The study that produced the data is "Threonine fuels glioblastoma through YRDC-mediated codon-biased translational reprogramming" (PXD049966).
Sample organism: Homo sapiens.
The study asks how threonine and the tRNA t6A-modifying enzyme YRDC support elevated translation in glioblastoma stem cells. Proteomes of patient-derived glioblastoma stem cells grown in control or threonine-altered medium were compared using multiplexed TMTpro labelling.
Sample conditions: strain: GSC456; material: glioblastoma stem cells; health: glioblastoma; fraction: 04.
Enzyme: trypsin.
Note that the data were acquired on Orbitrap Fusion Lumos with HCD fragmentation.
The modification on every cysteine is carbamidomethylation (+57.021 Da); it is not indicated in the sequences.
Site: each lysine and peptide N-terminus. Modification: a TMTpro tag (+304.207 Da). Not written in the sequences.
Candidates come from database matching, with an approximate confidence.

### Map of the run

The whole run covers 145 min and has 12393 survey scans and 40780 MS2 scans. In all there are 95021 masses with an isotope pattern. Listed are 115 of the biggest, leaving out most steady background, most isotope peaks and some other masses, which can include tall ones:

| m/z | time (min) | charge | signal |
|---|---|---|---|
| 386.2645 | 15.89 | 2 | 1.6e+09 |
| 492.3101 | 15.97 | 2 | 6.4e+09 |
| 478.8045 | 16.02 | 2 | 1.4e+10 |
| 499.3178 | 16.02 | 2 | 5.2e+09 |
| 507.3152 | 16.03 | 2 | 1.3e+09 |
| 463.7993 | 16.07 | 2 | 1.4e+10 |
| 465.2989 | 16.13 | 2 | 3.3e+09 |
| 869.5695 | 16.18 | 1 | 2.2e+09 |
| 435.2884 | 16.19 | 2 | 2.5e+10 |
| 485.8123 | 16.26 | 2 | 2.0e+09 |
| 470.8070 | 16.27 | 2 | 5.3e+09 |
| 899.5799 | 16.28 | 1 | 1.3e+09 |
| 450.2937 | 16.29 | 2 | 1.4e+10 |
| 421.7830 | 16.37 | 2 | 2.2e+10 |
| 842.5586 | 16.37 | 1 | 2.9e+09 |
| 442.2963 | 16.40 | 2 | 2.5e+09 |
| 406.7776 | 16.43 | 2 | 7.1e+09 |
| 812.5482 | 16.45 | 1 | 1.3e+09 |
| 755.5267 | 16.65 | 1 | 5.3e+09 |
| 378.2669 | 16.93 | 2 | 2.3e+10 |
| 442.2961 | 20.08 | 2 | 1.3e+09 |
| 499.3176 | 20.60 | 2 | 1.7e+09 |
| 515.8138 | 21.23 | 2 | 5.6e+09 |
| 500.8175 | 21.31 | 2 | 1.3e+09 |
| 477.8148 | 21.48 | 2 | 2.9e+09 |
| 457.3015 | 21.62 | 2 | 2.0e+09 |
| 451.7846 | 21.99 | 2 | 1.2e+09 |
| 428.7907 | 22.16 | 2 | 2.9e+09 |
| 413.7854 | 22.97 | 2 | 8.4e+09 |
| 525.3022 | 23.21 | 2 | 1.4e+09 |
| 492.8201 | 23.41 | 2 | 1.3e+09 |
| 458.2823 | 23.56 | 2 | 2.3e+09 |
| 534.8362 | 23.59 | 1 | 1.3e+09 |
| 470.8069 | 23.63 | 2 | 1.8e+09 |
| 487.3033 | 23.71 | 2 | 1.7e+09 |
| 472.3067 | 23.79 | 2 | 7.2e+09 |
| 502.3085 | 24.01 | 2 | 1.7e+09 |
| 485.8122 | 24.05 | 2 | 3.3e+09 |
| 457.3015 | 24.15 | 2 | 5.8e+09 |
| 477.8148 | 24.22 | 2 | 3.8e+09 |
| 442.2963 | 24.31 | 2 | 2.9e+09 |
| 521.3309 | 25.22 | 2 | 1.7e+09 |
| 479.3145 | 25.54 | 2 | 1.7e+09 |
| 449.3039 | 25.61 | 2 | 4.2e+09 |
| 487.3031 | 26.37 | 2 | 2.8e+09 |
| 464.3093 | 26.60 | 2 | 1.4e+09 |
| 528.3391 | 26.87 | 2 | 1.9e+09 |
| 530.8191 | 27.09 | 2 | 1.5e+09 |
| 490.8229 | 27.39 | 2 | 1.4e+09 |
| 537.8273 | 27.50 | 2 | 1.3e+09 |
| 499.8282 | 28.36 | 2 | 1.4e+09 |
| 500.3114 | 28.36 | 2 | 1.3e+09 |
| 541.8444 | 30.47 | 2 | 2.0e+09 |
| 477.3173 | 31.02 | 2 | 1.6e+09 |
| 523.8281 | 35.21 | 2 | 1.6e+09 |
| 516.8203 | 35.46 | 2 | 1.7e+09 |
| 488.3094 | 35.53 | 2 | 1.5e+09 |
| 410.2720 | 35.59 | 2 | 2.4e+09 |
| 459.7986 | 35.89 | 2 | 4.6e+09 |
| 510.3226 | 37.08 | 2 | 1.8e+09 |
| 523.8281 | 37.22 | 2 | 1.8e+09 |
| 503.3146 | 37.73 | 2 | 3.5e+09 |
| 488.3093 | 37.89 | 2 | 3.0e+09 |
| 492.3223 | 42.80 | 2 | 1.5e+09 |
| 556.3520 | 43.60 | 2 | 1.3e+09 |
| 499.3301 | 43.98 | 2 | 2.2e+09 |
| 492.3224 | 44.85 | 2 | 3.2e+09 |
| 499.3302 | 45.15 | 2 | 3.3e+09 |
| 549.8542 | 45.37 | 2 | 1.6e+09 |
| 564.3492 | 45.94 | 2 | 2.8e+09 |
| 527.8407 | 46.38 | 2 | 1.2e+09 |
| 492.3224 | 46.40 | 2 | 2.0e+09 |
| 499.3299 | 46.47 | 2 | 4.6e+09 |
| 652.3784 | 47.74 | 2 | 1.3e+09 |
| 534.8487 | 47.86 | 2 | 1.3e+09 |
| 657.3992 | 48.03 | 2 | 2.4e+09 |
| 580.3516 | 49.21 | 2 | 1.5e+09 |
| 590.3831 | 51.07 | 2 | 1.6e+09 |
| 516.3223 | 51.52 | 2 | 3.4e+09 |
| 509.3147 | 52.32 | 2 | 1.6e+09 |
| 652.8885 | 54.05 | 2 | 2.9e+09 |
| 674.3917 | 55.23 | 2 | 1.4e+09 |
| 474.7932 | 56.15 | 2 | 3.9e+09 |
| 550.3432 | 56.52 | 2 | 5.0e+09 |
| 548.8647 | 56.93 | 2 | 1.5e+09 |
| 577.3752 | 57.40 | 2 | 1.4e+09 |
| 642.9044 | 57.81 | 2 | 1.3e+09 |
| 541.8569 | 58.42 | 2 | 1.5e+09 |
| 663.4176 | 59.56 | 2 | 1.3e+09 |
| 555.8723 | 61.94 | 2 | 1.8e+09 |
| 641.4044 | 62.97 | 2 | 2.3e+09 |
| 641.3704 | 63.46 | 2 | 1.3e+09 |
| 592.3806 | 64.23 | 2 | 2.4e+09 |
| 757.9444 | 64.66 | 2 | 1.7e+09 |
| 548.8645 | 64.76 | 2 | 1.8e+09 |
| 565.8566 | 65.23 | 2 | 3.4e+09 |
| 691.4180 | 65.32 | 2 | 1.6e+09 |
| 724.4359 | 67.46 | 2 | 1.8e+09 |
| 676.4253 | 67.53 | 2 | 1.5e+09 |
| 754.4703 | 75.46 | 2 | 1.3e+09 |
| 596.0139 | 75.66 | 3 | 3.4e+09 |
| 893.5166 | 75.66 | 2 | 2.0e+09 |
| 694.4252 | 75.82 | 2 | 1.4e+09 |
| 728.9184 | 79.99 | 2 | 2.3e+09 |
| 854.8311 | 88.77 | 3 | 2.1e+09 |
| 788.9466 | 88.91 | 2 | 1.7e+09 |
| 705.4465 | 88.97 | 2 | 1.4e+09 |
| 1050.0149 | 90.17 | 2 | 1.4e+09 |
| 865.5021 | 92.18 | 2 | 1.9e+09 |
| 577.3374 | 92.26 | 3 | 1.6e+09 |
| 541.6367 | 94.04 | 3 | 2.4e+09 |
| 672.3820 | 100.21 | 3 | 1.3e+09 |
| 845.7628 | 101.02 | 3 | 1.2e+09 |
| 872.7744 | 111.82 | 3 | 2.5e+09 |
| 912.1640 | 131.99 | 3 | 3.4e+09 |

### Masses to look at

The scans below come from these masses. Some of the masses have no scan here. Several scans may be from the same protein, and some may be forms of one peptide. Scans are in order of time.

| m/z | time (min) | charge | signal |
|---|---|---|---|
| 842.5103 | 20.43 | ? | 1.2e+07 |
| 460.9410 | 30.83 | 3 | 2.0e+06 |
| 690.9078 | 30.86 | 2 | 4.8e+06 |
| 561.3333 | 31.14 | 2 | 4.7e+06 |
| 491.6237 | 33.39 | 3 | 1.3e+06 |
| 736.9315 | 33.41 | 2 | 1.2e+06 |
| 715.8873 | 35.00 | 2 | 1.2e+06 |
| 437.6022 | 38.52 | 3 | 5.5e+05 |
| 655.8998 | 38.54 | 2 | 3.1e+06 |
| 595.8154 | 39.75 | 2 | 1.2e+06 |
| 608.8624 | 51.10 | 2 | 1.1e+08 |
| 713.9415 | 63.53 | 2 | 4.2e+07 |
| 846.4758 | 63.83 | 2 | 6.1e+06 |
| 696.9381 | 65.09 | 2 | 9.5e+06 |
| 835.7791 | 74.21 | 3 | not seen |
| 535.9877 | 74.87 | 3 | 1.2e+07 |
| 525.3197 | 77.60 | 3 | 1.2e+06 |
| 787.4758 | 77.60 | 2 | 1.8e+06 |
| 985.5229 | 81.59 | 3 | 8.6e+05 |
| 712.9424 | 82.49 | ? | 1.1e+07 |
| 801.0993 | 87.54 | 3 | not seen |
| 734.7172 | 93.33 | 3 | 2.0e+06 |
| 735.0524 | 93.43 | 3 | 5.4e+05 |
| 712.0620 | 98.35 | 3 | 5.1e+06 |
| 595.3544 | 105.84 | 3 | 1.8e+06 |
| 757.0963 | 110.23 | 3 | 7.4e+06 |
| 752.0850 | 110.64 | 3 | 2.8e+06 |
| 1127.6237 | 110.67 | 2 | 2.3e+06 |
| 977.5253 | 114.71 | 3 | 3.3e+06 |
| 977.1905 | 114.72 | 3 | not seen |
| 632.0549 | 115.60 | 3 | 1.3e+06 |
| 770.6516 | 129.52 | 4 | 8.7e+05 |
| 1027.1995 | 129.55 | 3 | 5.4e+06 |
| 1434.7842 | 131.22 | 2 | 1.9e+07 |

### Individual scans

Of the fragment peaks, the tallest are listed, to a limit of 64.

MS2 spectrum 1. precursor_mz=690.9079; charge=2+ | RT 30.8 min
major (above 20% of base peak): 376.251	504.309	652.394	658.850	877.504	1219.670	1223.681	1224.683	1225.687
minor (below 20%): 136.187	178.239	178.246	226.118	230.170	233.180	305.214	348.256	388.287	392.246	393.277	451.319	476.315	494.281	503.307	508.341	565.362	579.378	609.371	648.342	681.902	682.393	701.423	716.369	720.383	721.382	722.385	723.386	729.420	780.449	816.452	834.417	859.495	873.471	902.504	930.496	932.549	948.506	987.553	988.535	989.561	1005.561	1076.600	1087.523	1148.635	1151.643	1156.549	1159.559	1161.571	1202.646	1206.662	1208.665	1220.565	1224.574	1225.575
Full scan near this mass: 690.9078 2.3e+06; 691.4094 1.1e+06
Top candidate: AQPQSGGK 0.99
From: G protein-regulated inducer of neurite outgrowth 1 (GPRIN1, Q7Z2K8)
Peak annotations:
y1 451.319
y2 508.341
y3 565.362
y4 652.394
y5 780.449
y6 877.504
y7 1005.561
b1 376.251
b2 504.309
b4 729.420
b5 816.452
b6 873.471
b7 930.496
y6-H2O 859.495
y7-H2O 987.553
y7-NH3 988.535
y7-H2O²⁺ 494.281
a1 348.256
a2 476.315
a4 701.423
a7 902.504
precursor-H2O²⁺ 681.902
precursor-NH3²⁺ 682.393
int(QP) 226.118
cleaved tag 305.214

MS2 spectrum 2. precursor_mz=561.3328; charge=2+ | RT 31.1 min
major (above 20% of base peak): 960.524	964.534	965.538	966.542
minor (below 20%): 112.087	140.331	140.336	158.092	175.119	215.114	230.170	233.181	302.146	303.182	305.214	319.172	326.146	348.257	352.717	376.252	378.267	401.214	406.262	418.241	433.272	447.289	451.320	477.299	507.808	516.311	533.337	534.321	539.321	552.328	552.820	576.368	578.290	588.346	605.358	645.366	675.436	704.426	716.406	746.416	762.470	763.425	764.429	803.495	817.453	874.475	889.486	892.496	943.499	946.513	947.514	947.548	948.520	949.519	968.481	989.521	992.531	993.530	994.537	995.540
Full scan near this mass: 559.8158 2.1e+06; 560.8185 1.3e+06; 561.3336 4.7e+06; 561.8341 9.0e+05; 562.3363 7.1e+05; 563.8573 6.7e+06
Top candidate: TQAVVSGR 0.99
From: YTH domain-containing protein 1 (YTHDC1, Q96MU7)
Peak annotations:
y1 175.119
y3 319.172
y4 418.241
y6 588.346
y7 716.406
b1 406.262
b2 534.321
b3 605.358
b4 704.426
b5 803.495
b7 947.548
y1-NH3 158.092
y2-NH3 215.114
y3-NH3 302.146
y4-NH3 401.214
b2-H2O 516.311
a1 378.267
precursor-H2O²⁺ 552.328
precursor-NH3²⁺ 552.820
immonium R-NH3 112.087
cleaved tag 305.214

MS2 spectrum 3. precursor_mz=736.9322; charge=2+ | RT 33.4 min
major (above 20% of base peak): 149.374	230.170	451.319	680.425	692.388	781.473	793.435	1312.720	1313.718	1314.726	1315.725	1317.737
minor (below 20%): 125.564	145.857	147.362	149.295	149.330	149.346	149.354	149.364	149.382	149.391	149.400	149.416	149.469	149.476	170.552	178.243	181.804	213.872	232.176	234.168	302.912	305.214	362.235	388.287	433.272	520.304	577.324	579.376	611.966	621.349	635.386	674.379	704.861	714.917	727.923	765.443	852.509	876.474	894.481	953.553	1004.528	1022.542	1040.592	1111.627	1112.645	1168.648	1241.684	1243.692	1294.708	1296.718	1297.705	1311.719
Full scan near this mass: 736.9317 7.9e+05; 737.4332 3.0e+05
Top candidate: GASTATTQK 0.99
From: Apoptotic chromatin condensation inducer in the nucleus (ACIN1, Q9UKV3)
Peak annotations:
y1 451.319
y2 579.376
y3 680.425
y4 781.473
y5 852.509
y6 953.553
y7 1040.592
y8 1111.627
b1 362.235
b2 433.272
b3 520.304
b4 621.349
b5 692.388
b6 793.435
b7 894.481
b8 1022.542
b5-H2O 674.379
b7-H2O 876.474
b8-H2O 1004.528
a6 765.443
precursor-H2O²⁺ 727.923
cleaved tag 305.214

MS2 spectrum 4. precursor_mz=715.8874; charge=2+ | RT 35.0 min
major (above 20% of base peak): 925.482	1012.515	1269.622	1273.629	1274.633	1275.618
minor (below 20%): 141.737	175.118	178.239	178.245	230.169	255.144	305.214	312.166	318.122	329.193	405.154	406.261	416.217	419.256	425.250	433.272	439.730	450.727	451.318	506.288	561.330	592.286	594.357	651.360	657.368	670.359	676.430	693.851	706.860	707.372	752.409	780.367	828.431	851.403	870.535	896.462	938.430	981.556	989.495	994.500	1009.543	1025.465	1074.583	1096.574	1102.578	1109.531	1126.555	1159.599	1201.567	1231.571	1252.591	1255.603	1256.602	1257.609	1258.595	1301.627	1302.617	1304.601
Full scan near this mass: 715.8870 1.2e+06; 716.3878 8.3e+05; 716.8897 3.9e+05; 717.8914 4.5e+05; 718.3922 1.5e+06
Top candidate: NSPGNGSALGPR 0.99
From: TRAF2 and NCK-interacting protein kinase (TNIK, Q9UKE5)
Peak annotations:
y1 175.118
y3 329.193
y7 657.368
y9 828.431
y10 925.482
y11 1012.515
b1 419.256
b2 506.288
b8 989.495
b9 1102.578
b10 1159.599
y2-NH3 255.144
y3-NH3 312.166
y4-NH3 425.250
y11-H2O 994.500
a9 1074.583
precursor-NH3²⁺ 707.372
cleaved tag 305.214

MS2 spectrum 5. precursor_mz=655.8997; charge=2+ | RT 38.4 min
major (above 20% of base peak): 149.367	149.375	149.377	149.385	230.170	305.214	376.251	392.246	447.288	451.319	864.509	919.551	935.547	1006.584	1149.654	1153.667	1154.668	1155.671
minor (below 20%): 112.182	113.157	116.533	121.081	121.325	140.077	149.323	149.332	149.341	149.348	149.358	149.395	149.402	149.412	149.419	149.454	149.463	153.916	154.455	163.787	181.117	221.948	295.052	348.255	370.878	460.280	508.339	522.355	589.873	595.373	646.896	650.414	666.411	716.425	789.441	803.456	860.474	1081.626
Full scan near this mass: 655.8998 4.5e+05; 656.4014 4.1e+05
Top candidate: AAPTASGK 0.99
From: G protein-regulated inducer of neurite outgrowth 1 (GPRIN1, Q7Z2K8)
Peak annotations:
y1 451.319
y2 508.339
y3 595.373
y4 666.411
y6 864.509
y7 935.547
b1 376.251
b2 447.288
b5 716.425
b6 803.456
b7 860.474
a1 348.255
precursor-H2O²⁺ 646.896
cleaved tag 305.214

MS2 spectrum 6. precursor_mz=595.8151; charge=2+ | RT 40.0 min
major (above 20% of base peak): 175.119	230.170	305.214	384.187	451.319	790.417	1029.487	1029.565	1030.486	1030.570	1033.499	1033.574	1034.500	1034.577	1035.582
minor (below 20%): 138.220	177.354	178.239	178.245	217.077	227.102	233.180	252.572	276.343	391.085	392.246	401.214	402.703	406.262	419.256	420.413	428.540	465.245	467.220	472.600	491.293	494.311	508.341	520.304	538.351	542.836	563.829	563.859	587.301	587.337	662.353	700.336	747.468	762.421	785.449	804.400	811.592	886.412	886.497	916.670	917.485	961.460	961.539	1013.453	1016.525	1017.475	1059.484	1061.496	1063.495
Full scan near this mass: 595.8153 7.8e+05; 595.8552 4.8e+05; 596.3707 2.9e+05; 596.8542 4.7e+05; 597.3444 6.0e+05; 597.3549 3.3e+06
Top candidate: WGNQPER 0.75
From: NADH-ubiquinone oxidoreductase chain 4 (MT-ND4, P03905), if the peptide is right
Peak annotations:
y1 175.119
y3 401.214
y6 700.336
b1 491.293
b3 662.353
b4 790.417
y3-NH3 384.187
a4 762.421
precursor-NH3²⁺ 587.301
cleaved tag 305.214

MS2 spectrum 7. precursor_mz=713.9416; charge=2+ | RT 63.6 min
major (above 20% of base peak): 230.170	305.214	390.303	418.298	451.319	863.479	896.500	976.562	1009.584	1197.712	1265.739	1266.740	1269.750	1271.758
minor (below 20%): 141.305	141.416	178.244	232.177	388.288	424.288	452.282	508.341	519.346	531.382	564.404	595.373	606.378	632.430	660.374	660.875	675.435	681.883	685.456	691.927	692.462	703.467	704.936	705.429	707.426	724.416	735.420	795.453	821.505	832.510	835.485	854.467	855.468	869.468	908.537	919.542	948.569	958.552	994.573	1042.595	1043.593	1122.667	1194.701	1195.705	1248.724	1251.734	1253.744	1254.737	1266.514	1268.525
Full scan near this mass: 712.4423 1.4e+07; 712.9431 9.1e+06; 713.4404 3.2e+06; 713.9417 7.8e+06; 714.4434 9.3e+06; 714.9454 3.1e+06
Top candidate: LTSEQLK 0.95
From: Phosphatidate phosphatase LPIN1 (LPIN1, Q14693)
Peak annotations:
y1 451.319
y2 564.404
y3 692.462
y4 821.505
y5 908.537
y6 1009.584
b1 418.298
b2 519.346
b3 606.378
b4 735.420
b5 863.479
b6 976.562
y3-NH3 675.435
b6-H2O 958.552
a1 390.303
a4 707.426
a5 835.485
a6 948.569
precursor-H2O²⁺ 704.936
precursor-NH3²⁺ 705.429
cleaved tag 305.214
Probable co-eluting peptide: IITAESGK (2+), giving y2 508.341, b2 531.382, y3 595.373, b3 632.430, b4 703.467, y4 724.416, y5 795.453, b5 832.510, y6 896.500, b6 919.542

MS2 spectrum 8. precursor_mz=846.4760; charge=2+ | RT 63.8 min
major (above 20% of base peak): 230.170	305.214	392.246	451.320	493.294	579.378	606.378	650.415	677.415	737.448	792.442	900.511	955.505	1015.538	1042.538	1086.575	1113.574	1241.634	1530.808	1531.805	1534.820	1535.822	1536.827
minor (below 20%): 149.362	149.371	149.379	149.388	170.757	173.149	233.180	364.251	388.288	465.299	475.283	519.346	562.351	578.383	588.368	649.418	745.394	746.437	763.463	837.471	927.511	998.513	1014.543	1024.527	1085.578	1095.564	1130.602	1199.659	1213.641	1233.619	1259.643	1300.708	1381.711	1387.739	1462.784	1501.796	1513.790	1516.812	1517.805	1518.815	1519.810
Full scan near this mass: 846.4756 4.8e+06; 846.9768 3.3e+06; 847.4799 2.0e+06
Top candidate: STLADYSAQK 0.99
From: Apoptotic chromatin condensation inducer in the nucleus (ACIN1, Q9UKV3)
Peak annotations:
y1 451.320
y2 579.378
y3 650.415
y4 737.448
y5 900.511
y6 1015.538
y7 1086.575
y8 1199.659
y9 1300.708
b1 392.246
b2 493.294
b3 606.378
b4 677.415
b5 792.442
b6 955.505
b7 1042.538
b8 1113.574
b9 1241.634
y2-NH3 562.351
y6-NH3 998.513
b2-H2O 475.283
b3-H2O 588.368
b7-H2O 1024.527
b8-H2O 1095.564
a1 364.251
a2 465.299
a3 578.383
a4 649.418
a6 927.511
a7 1014.543
a8 1085.578
a9 1213.641
precursor-H2O²⁺ 837.471
cleaved tag 305.214

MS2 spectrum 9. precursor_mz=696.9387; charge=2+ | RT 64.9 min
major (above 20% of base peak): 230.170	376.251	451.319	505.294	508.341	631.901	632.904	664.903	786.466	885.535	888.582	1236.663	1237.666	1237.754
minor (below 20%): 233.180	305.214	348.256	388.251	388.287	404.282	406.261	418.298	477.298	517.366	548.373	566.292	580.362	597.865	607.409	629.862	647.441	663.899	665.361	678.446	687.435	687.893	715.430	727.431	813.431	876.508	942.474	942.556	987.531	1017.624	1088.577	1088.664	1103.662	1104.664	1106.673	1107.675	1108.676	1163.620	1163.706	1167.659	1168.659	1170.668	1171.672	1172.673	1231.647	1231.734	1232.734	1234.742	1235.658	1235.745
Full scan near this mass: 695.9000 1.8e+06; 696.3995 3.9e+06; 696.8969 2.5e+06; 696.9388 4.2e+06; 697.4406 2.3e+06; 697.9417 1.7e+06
Top candidate: AEPLAVGK 0.99
From: G protein-regulated inducer of neurite outgrowth 1 (GPRIN1, Q7Z2K8)
Peak annotations:
y1 451.319
y2 508.341
y3 607.409
y4 678.446
y6 888.582
y7 1017.624
b1 376.251
b2 505.294
b4 715.430
b5 786.466
b6 885.535
b7 942.556
a1 348.256
a2 477.298
a4 687.435
cleaved tag 305.214

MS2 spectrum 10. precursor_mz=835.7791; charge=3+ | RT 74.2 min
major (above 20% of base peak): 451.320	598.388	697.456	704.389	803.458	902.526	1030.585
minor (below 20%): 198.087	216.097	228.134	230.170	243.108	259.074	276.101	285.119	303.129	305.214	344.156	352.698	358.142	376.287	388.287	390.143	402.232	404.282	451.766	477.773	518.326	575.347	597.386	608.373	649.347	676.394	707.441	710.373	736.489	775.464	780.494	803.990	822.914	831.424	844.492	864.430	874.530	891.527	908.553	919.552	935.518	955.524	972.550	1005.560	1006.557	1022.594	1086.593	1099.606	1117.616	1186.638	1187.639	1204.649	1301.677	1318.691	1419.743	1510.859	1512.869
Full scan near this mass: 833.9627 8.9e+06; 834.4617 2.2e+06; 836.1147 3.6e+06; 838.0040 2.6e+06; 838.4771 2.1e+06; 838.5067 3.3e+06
Top candidate: VNGEVVQSSNTNQM(+15.99)VFK 0.99
From: Oxaloacetate tautomerase FAHD2B, mitochondrial (FAHD2B, Q6P2I3)
Peak annotations:
y1 451.320
y2 598.388
y3 697.456
y4 844.492
y5 972.550
y6 1086.593
y7 1187.639
y8 1301.677
b1 404.282
b2 518.326
b3 575.347
b4 704.389
b5 803.458
b6 902.526
b7 1030.585
b8 1117.616
b9 1204.649
b10 1318.691
b11 1419.743
y4-CH4SO 780.494
y5-CH4SO 908.553
y5-NH3 955.524
y6-CH4SO 1022.594
b8-H2O 1099.606
b9-H2O 1186.638
a1 376.287
a4 676.394
a5 775.464
a6 874.530
int(QS-H2O) 198.087
int(QS) 216.097
int(VQ) 228.134
int(NQ) 243.108
int(QM(+15.99)) 276.101
int(QSS-H2O) 285.119
int(QSS) 303.129
int(TNQ) 344.156
int(NQM(+15.99)) 390.143
cleaved tag 305.214

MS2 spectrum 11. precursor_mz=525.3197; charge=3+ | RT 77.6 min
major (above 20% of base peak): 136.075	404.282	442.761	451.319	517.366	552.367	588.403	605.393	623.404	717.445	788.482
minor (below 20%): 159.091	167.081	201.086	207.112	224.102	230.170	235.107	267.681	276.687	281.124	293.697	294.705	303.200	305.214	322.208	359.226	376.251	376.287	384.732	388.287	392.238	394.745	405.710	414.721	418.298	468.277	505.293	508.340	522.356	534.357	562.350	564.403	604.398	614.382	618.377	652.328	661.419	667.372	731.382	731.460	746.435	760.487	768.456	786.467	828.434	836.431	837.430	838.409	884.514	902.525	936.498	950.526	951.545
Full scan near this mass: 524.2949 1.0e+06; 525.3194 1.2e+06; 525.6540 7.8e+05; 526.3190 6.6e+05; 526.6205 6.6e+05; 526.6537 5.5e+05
Top candidate: VIAEAYATK 0.99
From: Tetratricopeptide repeat protein 7B (TTC7B, Q86TV6)
Peak annotations:
y1 451.319
y2 552.367
y2²⁺ 276.687
y3 623.404
y4 786.467
b1 404.282
b2 517.366
b3 588.403
b4 717.445
b5 788.482
b6 951.545
y2-H2O 534.357
y2-H2O²⁺ 267.681
y3-H2O 605.393
y3-H2O²⁺ 303.200
y4-H2O 768.456
y4-H2O²⁺ 384.732
a1 376.287
a5 760.487
int(AE) 201.086
int(AY-CO) 207.112
int(AY) 235.107
immonium Y 136.075
cleaved tag 305.214

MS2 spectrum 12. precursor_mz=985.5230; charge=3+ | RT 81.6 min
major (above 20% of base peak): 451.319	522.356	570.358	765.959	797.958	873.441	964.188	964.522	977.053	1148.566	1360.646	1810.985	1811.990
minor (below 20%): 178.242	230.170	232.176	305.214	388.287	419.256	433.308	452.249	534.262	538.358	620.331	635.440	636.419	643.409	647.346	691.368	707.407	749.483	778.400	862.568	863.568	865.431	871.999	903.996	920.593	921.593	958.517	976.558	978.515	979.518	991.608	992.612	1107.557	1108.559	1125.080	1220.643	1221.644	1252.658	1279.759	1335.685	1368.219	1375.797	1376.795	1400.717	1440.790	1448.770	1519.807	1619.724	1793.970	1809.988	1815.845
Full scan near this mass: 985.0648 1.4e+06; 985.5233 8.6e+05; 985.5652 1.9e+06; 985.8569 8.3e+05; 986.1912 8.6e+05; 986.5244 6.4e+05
Top candidate: M(+15.99)VGVKPVGSDPDFQPELSGAGSR 0.90
From: Thioredoxin-like protein 1 (TXNL1, O43396)
Peak annotations:
y6 534.262
y7 647.346
y9 873.441
y11 1148.566
y13 1360.646
y16 1619.724
y18 1815.845
b1 452.249
b4 707.407
b5²⁺ 570.358
b10²⁺ 797.958
b12²⁺ 903.996
b4-CH4SO 643.409
precursor-CH4SO³⁺ 964.188
precursor-H2O³⁺ 979.518
cleaved tag 305.214
precursor-CH4SO³⁺ isotope 964.522

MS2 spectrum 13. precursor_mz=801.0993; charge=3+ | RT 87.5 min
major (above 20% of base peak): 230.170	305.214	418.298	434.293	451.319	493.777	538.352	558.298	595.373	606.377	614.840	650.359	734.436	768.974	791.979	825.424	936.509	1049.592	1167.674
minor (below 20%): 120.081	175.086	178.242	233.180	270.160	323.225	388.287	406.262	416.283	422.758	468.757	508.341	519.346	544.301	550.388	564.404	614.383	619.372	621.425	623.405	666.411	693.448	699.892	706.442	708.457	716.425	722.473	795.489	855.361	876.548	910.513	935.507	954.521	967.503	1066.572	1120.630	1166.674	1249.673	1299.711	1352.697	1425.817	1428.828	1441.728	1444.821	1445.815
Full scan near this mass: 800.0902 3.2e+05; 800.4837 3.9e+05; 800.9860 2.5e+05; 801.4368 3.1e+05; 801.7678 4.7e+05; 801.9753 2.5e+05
Top candidate: TLSQW(+15.99)IAENQDSLGSK 0.90
From: Mannose-6-phosphate isomerase (MPI, P34949)
Peak annotations:
y1 451.319
y2 538.352
y3 595.373
y4 708.457
y5 795.489
y6 910.513
y10 1352.697
b1 406.262
b2 519.346
b3 606.377
b4 734.436
b5 936.509
b6 1049.592
b7 1120.630
b8 1249.673
y1-NH3 434.293
y12-H2O²⁺ 825.424
b4-H2O 716.425
a4 706.442
cleaved tag 305.214

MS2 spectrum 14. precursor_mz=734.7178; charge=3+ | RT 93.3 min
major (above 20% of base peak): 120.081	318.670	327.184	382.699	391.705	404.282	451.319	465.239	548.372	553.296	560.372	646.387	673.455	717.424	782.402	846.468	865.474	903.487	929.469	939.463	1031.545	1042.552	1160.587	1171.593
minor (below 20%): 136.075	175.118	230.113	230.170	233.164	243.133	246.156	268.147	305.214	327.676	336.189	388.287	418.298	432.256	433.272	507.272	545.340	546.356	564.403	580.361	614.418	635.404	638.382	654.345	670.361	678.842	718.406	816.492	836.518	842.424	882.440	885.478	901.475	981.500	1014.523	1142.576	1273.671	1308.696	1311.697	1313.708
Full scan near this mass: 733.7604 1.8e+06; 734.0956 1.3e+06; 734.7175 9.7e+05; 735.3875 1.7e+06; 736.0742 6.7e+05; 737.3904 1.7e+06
Top candidate: TM(+15.99)TQFLEQGEATLSVAR 0.99
From: Oxaloacetate tautomerase FAHD2B, mitochondrial (FAHD2B, Q6P2I3) (or a close relative)
Peak annotations:
y1 175.118
y2 246.156
y4 432.256
y5 545.340
y6 646.387
y7 717.424
y8 846.468
y9 903.487
y10 1031.545
y11 1160.587
y12 1273.671
b2 553.296
b3 654.345
b4 782.402
b5 929.469
b6 1042.552
b7 1171.593
y9-H2O 885.478
y10-NH3 1014.523
y10-H2O²⁺ 507.272
y11-H2O 1142.576
b4-CH4SO 718.406
b5-CH4SO 865.474
a5 901.475
int(TQ) 230.113
int(LE) 243.133
immonium F 120.081
cleaved tag 305.214

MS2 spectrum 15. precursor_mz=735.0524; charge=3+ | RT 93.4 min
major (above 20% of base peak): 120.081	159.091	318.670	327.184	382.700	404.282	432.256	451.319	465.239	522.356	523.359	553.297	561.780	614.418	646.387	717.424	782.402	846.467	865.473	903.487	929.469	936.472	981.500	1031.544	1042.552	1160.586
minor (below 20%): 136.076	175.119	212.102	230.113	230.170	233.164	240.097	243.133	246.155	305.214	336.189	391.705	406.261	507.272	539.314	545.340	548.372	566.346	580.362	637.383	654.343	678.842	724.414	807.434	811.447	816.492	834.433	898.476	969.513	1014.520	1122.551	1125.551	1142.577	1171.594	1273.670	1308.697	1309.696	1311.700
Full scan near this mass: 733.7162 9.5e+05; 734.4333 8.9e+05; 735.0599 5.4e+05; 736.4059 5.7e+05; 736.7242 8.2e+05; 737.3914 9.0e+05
Top candidate: TM(+15.99)TQFLEQGEATLSVAR with an M+1 precursor 0.99
From: Oxaloacetate tautomerase FAHD2B, mitochondrial (FAHD2B, Q6P2I3) (or a close relative)
Peak annotations:
y1 175.119
y2 246.155
y4 432.256
y5 545.340
y6 646.387
y7 717.424
y8 846.467
y9 903.487
y10 1031.544
y11 1160.586
y12 1273.670
b1 406.261
b2 553.297
b3 654.343
b4 782.402
b5 929.469
b6 1042.552
b7 1171.594
y10-NH3 1014.520
y10-H2O²⁺ 507.272
y11-H2O 1142.577
b5-CH4SO 865.473
int(TQ-H2O) 212.102
int(TQ) 230.113
int(LE) 243.133
immonium F 120.081
cleaved tag 305.214

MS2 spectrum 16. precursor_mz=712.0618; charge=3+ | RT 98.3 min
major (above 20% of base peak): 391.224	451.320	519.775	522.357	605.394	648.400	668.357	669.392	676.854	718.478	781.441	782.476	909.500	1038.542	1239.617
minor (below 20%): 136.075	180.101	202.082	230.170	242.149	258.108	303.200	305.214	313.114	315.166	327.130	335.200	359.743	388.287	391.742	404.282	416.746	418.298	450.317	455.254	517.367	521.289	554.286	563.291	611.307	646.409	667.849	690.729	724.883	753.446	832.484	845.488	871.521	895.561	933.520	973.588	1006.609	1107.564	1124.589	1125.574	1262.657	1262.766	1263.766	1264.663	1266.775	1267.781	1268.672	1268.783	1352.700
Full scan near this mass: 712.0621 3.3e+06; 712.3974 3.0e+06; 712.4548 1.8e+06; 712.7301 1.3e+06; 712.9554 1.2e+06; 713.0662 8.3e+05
Top candidate: SEFLQESNLIM(+15.99)AK 0.99
From: Tetratricopeptide repeat protein 7B (TTC7B, Q86TV6)
Peak annotations:
y1 451.320
y2 522.357
y3 669.392
y3²⁺ 335.200
y4 782.476
y4²⁺ 391.742
y5 895.561
b2 521.289
b3 668.357
b4 781.441
b5 909.500
b6 1038.542
b7 1125.574
b8 1239.617
b9 1352.700
y3-CH4SO 605.394
y3-CH4SO²⁺ 303.200
y4-CH4SO 718.478
y4-CH4SO²⁺ 359.743
b7-H2O 1107.564
a4 753.446
precursor-CH4SO³⁺ 690.729
int(SN) 202.082
int(LQ) 242.149
int(QE) 258.108
int(SNL) 315.166
cleaved tag 305.214

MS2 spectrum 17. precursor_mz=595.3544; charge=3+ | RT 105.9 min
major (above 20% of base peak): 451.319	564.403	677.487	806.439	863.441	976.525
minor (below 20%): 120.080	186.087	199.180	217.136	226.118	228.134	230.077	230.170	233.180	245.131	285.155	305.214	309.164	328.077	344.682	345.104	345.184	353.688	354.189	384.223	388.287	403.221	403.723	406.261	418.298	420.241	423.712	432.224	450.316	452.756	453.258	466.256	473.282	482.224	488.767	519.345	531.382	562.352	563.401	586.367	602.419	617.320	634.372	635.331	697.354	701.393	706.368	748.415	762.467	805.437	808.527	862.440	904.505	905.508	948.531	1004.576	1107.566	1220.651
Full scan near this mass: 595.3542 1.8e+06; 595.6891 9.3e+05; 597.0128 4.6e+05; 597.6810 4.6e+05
Top candidate: TLN(+0.98)NDIMLIK 0.98
From: Serine protease 1 (PRSS1, P07477)
Peak annotations:
y1 451.319
y2 564.403
y3 677.487
y4 808.527
b1 406.261
b2 519.345
b3 634.372
b4 748.415
b5 863.441
b6 976.525
b7 1107.566
b8 1220.651
a6 948.531
int(IM-CO) 217.136
int(N(+0.98)N) 230.077
int(IM) 245.131
int(N(+0.98)ND) 345.104
cleaved tag 305.214

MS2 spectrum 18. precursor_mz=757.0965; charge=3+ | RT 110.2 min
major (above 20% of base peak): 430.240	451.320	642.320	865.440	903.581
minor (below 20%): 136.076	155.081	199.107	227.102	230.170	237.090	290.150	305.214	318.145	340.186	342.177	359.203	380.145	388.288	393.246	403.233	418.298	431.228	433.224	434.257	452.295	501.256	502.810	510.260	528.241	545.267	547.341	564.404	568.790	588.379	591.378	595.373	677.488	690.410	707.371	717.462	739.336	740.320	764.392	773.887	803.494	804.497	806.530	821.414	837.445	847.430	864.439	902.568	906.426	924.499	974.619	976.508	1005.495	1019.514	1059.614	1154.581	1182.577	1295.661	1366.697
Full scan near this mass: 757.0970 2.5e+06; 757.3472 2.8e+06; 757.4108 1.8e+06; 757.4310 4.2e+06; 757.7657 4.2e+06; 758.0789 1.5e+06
Top candidate: ELCGTPGYLAPEILK 0.99
From: Phosphorylase b kinase gamma catalytic chain, liver/testis isoform (PHKG2, P15735)
Peak annotations:
y1 451.320
y2 564.404
y3 677.488
y4 806.530
y5 903.581
y5²⁺ 452.295
y6 974.619
b1 434.257
b2 547.341
b3 707.371
b4 764.392
b5 865.440
b7 1019.514
b8 1182.577
b9 1295.661
b10 1366.697
b5-H2O 847.430
a5 837.445
a8 1154.581
int(PGY) 318.145
int(PEI) 340.186
int(PGYL) 431.228
immonium Y 136.076
cleaved tag 305.214

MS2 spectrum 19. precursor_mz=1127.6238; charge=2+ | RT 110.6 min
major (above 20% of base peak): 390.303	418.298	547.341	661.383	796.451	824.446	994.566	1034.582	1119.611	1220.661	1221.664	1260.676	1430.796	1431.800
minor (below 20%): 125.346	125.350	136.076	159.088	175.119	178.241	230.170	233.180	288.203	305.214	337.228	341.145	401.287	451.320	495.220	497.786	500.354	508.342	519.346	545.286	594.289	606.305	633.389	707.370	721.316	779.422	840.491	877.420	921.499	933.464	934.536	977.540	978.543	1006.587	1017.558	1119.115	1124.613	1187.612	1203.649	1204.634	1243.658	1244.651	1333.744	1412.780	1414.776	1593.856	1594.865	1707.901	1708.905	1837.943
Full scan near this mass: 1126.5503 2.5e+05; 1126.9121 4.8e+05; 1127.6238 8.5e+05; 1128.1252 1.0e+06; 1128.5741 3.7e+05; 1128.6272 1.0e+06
Top candidate: LENYPIPEPGPNEVLLR 0.99
From: Sorbitol dehydrogenase (SORD, Q00796)
Peak annotations:
y1 175.119
y2 288.203
y3 401.287
y4 500.354
y7 840.491
y9 994.566
y9²⁺ 497.786
y11 1220.661
y12 1333.744
y13 1430.796
y14 1593.856
y15 1707.901
b1 418.298
b2 547.341
b3 661.383
b4 824.446
b5 921.499
b6 1034.582
b8 1260.676
y9-NH3 977.540
y13-H2O 1412.780
b6-NH3 1017.558
b8-NH3 1243.658
a1 390.303
a2 519.346
a3 633.389
a4 796.451
a6 1006.587
precursor-NH3²⁺ 1119.115
int(PNE) 341.145
int(PGPNE) 495.220
int(PGPNEV) 594.289
immonium Y 136.076
cleaved tag 305.214
y11 isotope 1221.664
b8-NH3 isotope 1244.651

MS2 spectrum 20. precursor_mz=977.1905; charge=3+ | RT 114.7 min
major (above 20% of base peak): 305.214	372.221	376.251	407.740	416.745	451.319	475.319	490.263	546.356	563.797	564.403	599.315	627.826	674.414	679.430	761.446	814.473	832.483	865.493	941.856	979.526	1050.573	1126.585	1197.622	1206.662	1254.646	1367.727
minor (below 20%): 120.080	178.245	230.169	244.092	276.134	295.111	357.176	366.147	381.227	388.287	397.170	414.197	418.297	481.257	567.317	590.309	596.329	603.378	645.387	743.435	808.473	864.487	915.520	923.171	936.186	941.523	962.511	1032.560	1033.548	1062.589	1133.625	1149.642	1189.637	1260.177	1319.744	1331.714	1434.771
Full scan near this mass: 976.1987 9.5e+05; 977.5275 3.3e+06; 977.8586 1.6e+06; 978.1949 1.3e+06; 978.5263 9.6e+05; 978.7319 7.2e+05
Top candidate: AVAGASAM(+15.99)FAGLQDLGVANGEDLK 0.99
From: Isoform 2 of Negative elongation factor B (NELFB, Q8WX92-2)
Peak annotations:
y1 451.319
y2 564.403
y3 679.430
y4 808.473
y5 865.493
y7 1050.573
y8 1149.642
y9 1206.662
y10 1319.744
y11 1434.771
b1 376.251
b2 475.319
b3 546.356
b4 603.378
b5 674.414
b6 761.446
b7 832.483
b8 979.526
b9 1126.585
b10 1197.622
b11 1254.646
b12 1367.727
y6-NH3 962.511
y7-H2O 1032.560
y7-NH3 1033.548
y9-NH3 1189.637
b6-H2O 743.435
b7-H2O 814.473
b8-CH4SO 915.520
b9-CH4SO 1062.589
b10-CH4SO 1133.625
int(QD) 244.092
int(FAG) 276.134
int(M(+15.99)F) 295.111
int(LQD) 357.176
int(AM(+15.99)F) 366.147
int(GLQD) 414.197
immonium F 120.080
cleaved tag 305.214

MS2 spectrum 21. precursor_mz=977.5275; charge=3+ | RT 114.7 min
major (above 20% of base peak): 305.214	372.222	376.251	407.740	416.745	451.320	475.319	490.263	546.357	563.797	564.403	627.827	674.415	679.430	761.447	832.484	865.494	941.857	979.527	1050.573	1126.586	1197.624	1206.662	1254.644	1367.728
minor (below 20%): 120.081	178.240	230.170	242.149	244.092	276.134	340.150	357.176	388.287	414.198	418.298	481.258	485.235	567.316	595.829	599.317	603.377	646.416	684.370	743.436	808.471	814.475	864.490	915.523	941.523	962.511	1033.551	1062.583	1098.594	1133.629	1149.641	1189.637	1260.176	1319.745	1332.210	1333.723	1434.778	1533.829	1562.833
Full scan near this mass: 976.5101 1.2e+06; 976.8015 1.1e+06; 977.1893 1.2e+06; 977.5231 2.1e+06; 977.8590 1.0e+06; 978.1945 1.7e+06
Top candidate: AVAGASAM(+15.99)FAGLQDLGVANGEDLK with an M+1 precursor 0.99
From: Isoform 2 of Negative elongation factor B (NELFB, Q8WX92-2)
Peak annotations:
y1 451.320
y2 564.403
y3 679.430
y4 808.471
y5 865.494
y7 1050.573
y8 1149.641
y9 1206.662
y10 1319.745
y11 1434.778
y12 1562.833
b1 376.251
b2 475.319
b3 546.357
b4 603.377
b5 674.415
b6 761.447
b7 832.484
b8 979.527
b9 1126.586
b10 1197.624
b11 1254.644
b12 1367.728
y6-NH3 962.511
y7-NH3 1033.551
y9-NH3 1189.637
b6-H2O 743.436
b7-H2O 814.475
b8-CH4SO 915.523
b9-CH4SO 1062.583
b10-CH4SO 1133.629
a5 646.416
a9 1098.594
int(LQ) 242.149
int(QD) 244.092
int(FAG) 276.134
int(LQD) 357.176
int(GLQD) 414.198
immonium F 120.081
cleaved tag 305.214

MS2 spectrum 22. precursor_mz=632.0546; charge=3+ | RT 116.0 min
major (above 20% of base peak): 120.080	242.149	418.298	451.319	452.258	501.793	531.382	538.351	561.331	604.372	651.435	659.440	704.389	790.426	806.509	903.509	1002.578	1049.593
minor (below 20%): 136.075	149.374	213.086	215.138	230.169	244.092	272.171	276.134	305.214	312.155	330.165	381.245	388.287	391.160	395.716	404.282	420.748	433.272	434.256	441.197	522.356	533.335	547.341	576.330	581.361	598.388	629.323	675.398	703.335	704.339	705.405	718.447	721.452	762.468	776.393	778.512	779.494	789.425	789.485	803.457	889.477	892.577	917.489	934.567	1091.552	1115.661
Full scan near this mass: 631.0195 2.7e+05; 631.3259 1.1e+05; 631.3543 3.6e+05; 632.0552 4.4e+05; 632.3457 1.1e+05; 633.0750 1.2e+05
Top candidate: EIGADLVLQISK 0.99
From: Sorbitol dehydrogenase (SORD, Q00796)
Peak annotations:
y1 451.319
y2 538.351
y3 651.435
y4 779.494
y5 892.577
b1 434.256
b2 547.341
b4 675.398
b5 790.426
b6 903.509
b7 1002.578
b8 1115.661
y4-NH3 762.468
y4-H2O²⁺ 381.245
int(IGA) 242.149
int(GAD) 244.092
cleaved tag 305.214

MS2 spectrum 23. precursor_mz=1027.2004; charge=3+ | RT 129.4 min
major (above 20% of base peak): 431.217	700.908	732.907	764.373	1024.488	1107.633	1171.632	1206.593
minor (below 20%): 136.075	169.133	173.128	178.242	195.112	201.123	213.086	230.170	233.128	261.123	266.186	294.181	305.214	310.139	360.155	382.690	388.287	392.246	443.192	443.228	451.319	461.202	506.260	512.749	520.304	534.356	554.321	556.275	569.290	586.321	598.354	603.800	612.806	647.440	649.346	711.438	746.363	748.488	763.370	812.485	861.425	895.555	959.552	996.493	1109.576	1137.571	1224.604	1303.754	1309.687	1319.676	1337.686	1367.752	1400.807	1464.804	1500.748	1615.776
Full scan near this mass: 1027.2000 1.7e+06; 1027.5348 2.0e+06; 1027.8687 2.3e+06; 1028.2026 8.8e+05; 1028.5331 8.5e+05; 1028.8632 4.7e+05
Top candidate: SQEDPYLSIYDPPVPDFTIM(+15.99)K 0.99
From: Mannose-6-phosphate isomerase (MPI, P34949)
Peak annotations:
y1 451.319
y2 598.354
y3 711.438
y4 812.485
y5 959.552
y7 1171.632
y7²⁺ 586.321
y9 1367.752
y10 1464.804
y10²⁺ 732.907
b1 392.246
b2 520.304
b3 649.346
b4 764.373
b5 861.425
b6 1024.488
b7 1137.571
b8 1224.604
b9 1337.686
b10 1500.748
b11 1615.776
y2-CH4SO 534.356
y3-CH4SO 647.440
y4-CH4SO 748.488
y5-CH4SO 895.555
y7-CH4SO 1107.633
y7-CH4SO²⁺ 554.321
y9-CH4SO 1303.754
y10-CH4SO 1400.807
y10-CH4SO²⁺ 700.908
b4-H2O 746.363
b8-H2O 1206.593
b9-H2O 1319.676
a6 996.493
a7 1109.576
a9 1309.687
int(LS-CO) 173.128
int(PP) 195.112
int(LS) 201.123
int(DP) 213.086
int(PY-CO) 233.128
int(PY) 261.123
int(PPV) 294.181
int(DPP) 310.139
int(PDF) 360.155
int(PDFT) 461.202
int(PPVPD) 506.260
int(PVPDF) 556.275
immonium Y 136.075
cleaved tag 305.214

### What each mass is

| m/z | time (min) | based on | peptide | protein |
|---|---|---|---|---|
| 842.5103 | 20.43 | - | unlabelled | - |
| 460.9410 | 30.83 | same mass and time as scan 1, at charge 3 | AQPQSGGK | GPRIN1 |
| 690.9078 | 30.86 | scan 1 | AQPQSGGK | GPRIN1 |
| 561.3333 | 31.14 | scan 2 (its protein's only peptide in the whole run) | TQAVVSGR | YTHDC1 (rests on one peptide) |
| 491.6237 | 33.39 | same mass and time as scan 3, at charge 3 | GASTATTQK | ACIN1 |
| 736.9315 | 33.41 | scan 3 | GASTATTQK | ACIN1 |
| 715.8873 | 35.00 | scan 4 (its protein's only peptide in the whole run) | NSPGNGSALGPR | TNIK (rests on one peptide) |
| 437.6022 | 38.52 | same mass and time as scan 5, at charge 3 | AAPTASGK | GPRIN1 |
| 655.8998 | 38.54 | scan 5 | AAPTASGK | GPRIN1 |
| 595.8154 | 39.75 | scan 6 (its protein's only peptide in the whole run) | WGNQPER (uncertain) | MT-ND4, if the peptide is right (rests on one peptide) |
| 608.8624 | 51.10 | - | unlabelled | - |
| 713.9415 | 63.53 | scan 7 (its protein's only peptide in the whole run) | LTSEQLK | LPIN1 (rests on one peptide) |
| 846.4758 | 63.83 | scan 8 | STLADYSAQK | ACIN1 |
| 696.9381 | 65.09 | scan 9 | AEPLAVGK | GPRIN1 |
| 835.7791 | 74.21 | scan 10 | VNGEVVQSSNTNQM(+15.99)VFK | FAHD2B |
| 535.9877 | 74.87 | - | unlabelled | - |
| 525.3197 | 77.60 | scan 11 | VIAEAYATK | TTC7B |
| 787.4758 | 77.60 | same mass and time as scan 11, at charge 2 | VIAEAYATK | TTC7B |
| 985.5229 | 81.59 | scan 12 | M(+15.99)VGVKPVGSDPDFQPELSGAGSR | TXNL1 |
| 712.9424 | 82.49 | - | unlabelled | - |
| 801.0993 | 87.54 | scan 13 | TLSQW(+15.99)IAENQDSLGSK | MPI |
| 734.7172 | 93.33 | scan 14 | TM(+15.99)TQFLEQGEATLSVAR | FAHD2B (or a close relative) |
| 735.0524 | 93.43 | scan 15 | TM(+15.99)TQFLEQGEATLSVAR with an M+1 precursor | FAHD2B (or a close relative) |
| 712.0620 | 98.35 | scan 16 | SEFLQESNLIM(+15.99)AK | TTC7B |
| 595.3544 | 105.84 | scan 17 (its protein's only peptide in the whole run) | TLN(+0.98)NDIMLIK | PRSS1 (rests on one peptide) |
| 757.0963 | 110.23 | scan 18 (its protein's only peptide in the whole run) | ELCGTPGYLAPEILK | PHKG2 (rests on one peptide) |
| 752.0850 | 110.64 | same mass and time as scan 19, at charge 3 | LENYPIPEPGPNEVLLR | SORD |
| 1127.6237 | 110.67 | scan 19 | LENYPIPEPGPNEVLLR | SORD |
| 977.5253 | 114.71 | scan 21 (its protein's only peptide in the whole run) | AVAGASAM(+15.99)FAGLQDLGVANGEDLK with an M+1 precursor | NELFB (rests on one peptide) |
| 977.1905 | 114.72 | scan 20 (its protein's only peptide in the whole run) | AVAGASAM(+15.99)FAGLQDLGVANGEDLK | NELFB (rests on one peptide) |
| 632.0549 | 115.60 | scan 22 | EIGADLVLQISK | SORD |
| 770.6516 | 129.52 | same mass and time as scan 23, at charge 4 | SQEDPYLSIYDPPVPDFTIM(+15.99)K | MPI |
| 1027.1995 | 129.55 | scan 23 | SQEDPYLSIYDPPVPDFTIM(+15.99)K | MPI |
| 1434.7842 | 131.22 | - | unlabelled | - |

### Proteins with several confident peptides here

- Scans 1, 5 and 9: 3 peptides of G protein-regulated inducer of neurite outgrowth 1 (GPRIN1, Q7Z2K8). These scans cover residues 535-550 and 630-637 of its 1008 residues.
- Scans 3 and 8: 2 peptides of Apoptotic chromatin condensation inducer in the nucleus (ACIN1, Q9UKV3). These scans cover residues 507-516 and 852-860 of its 1341 residues.
- Scans 10, 14 and 15: 2 peptides of Oxaloacetate tautomerase FAHD2B, mitochondrial (FAHD2B, Q6P2I3). These scans cover residues 65-81 and 239-255 of its 314 residues. 1 of the peptides could also come from a close relative.
- Scans 11 and 16: 2 peptides of Tetratricopeptide repeat protein 7B (TTC7B, Q86TV6). These scans cover residues 93-105 and 140-148 of its 843 residues.
- Scans 13 and 23: 2 peptides of Mannose-6-phosphate isomerase (MPI, P34949). These scans cover residues 70-85 and 329-349 of its 423 residues.
- Scans 19 and 22: 2 peptides of Sorbitol dehydrogenase (SORD, Q00796). These scans cover residues 22-38 and 215-226 of its 357 residues.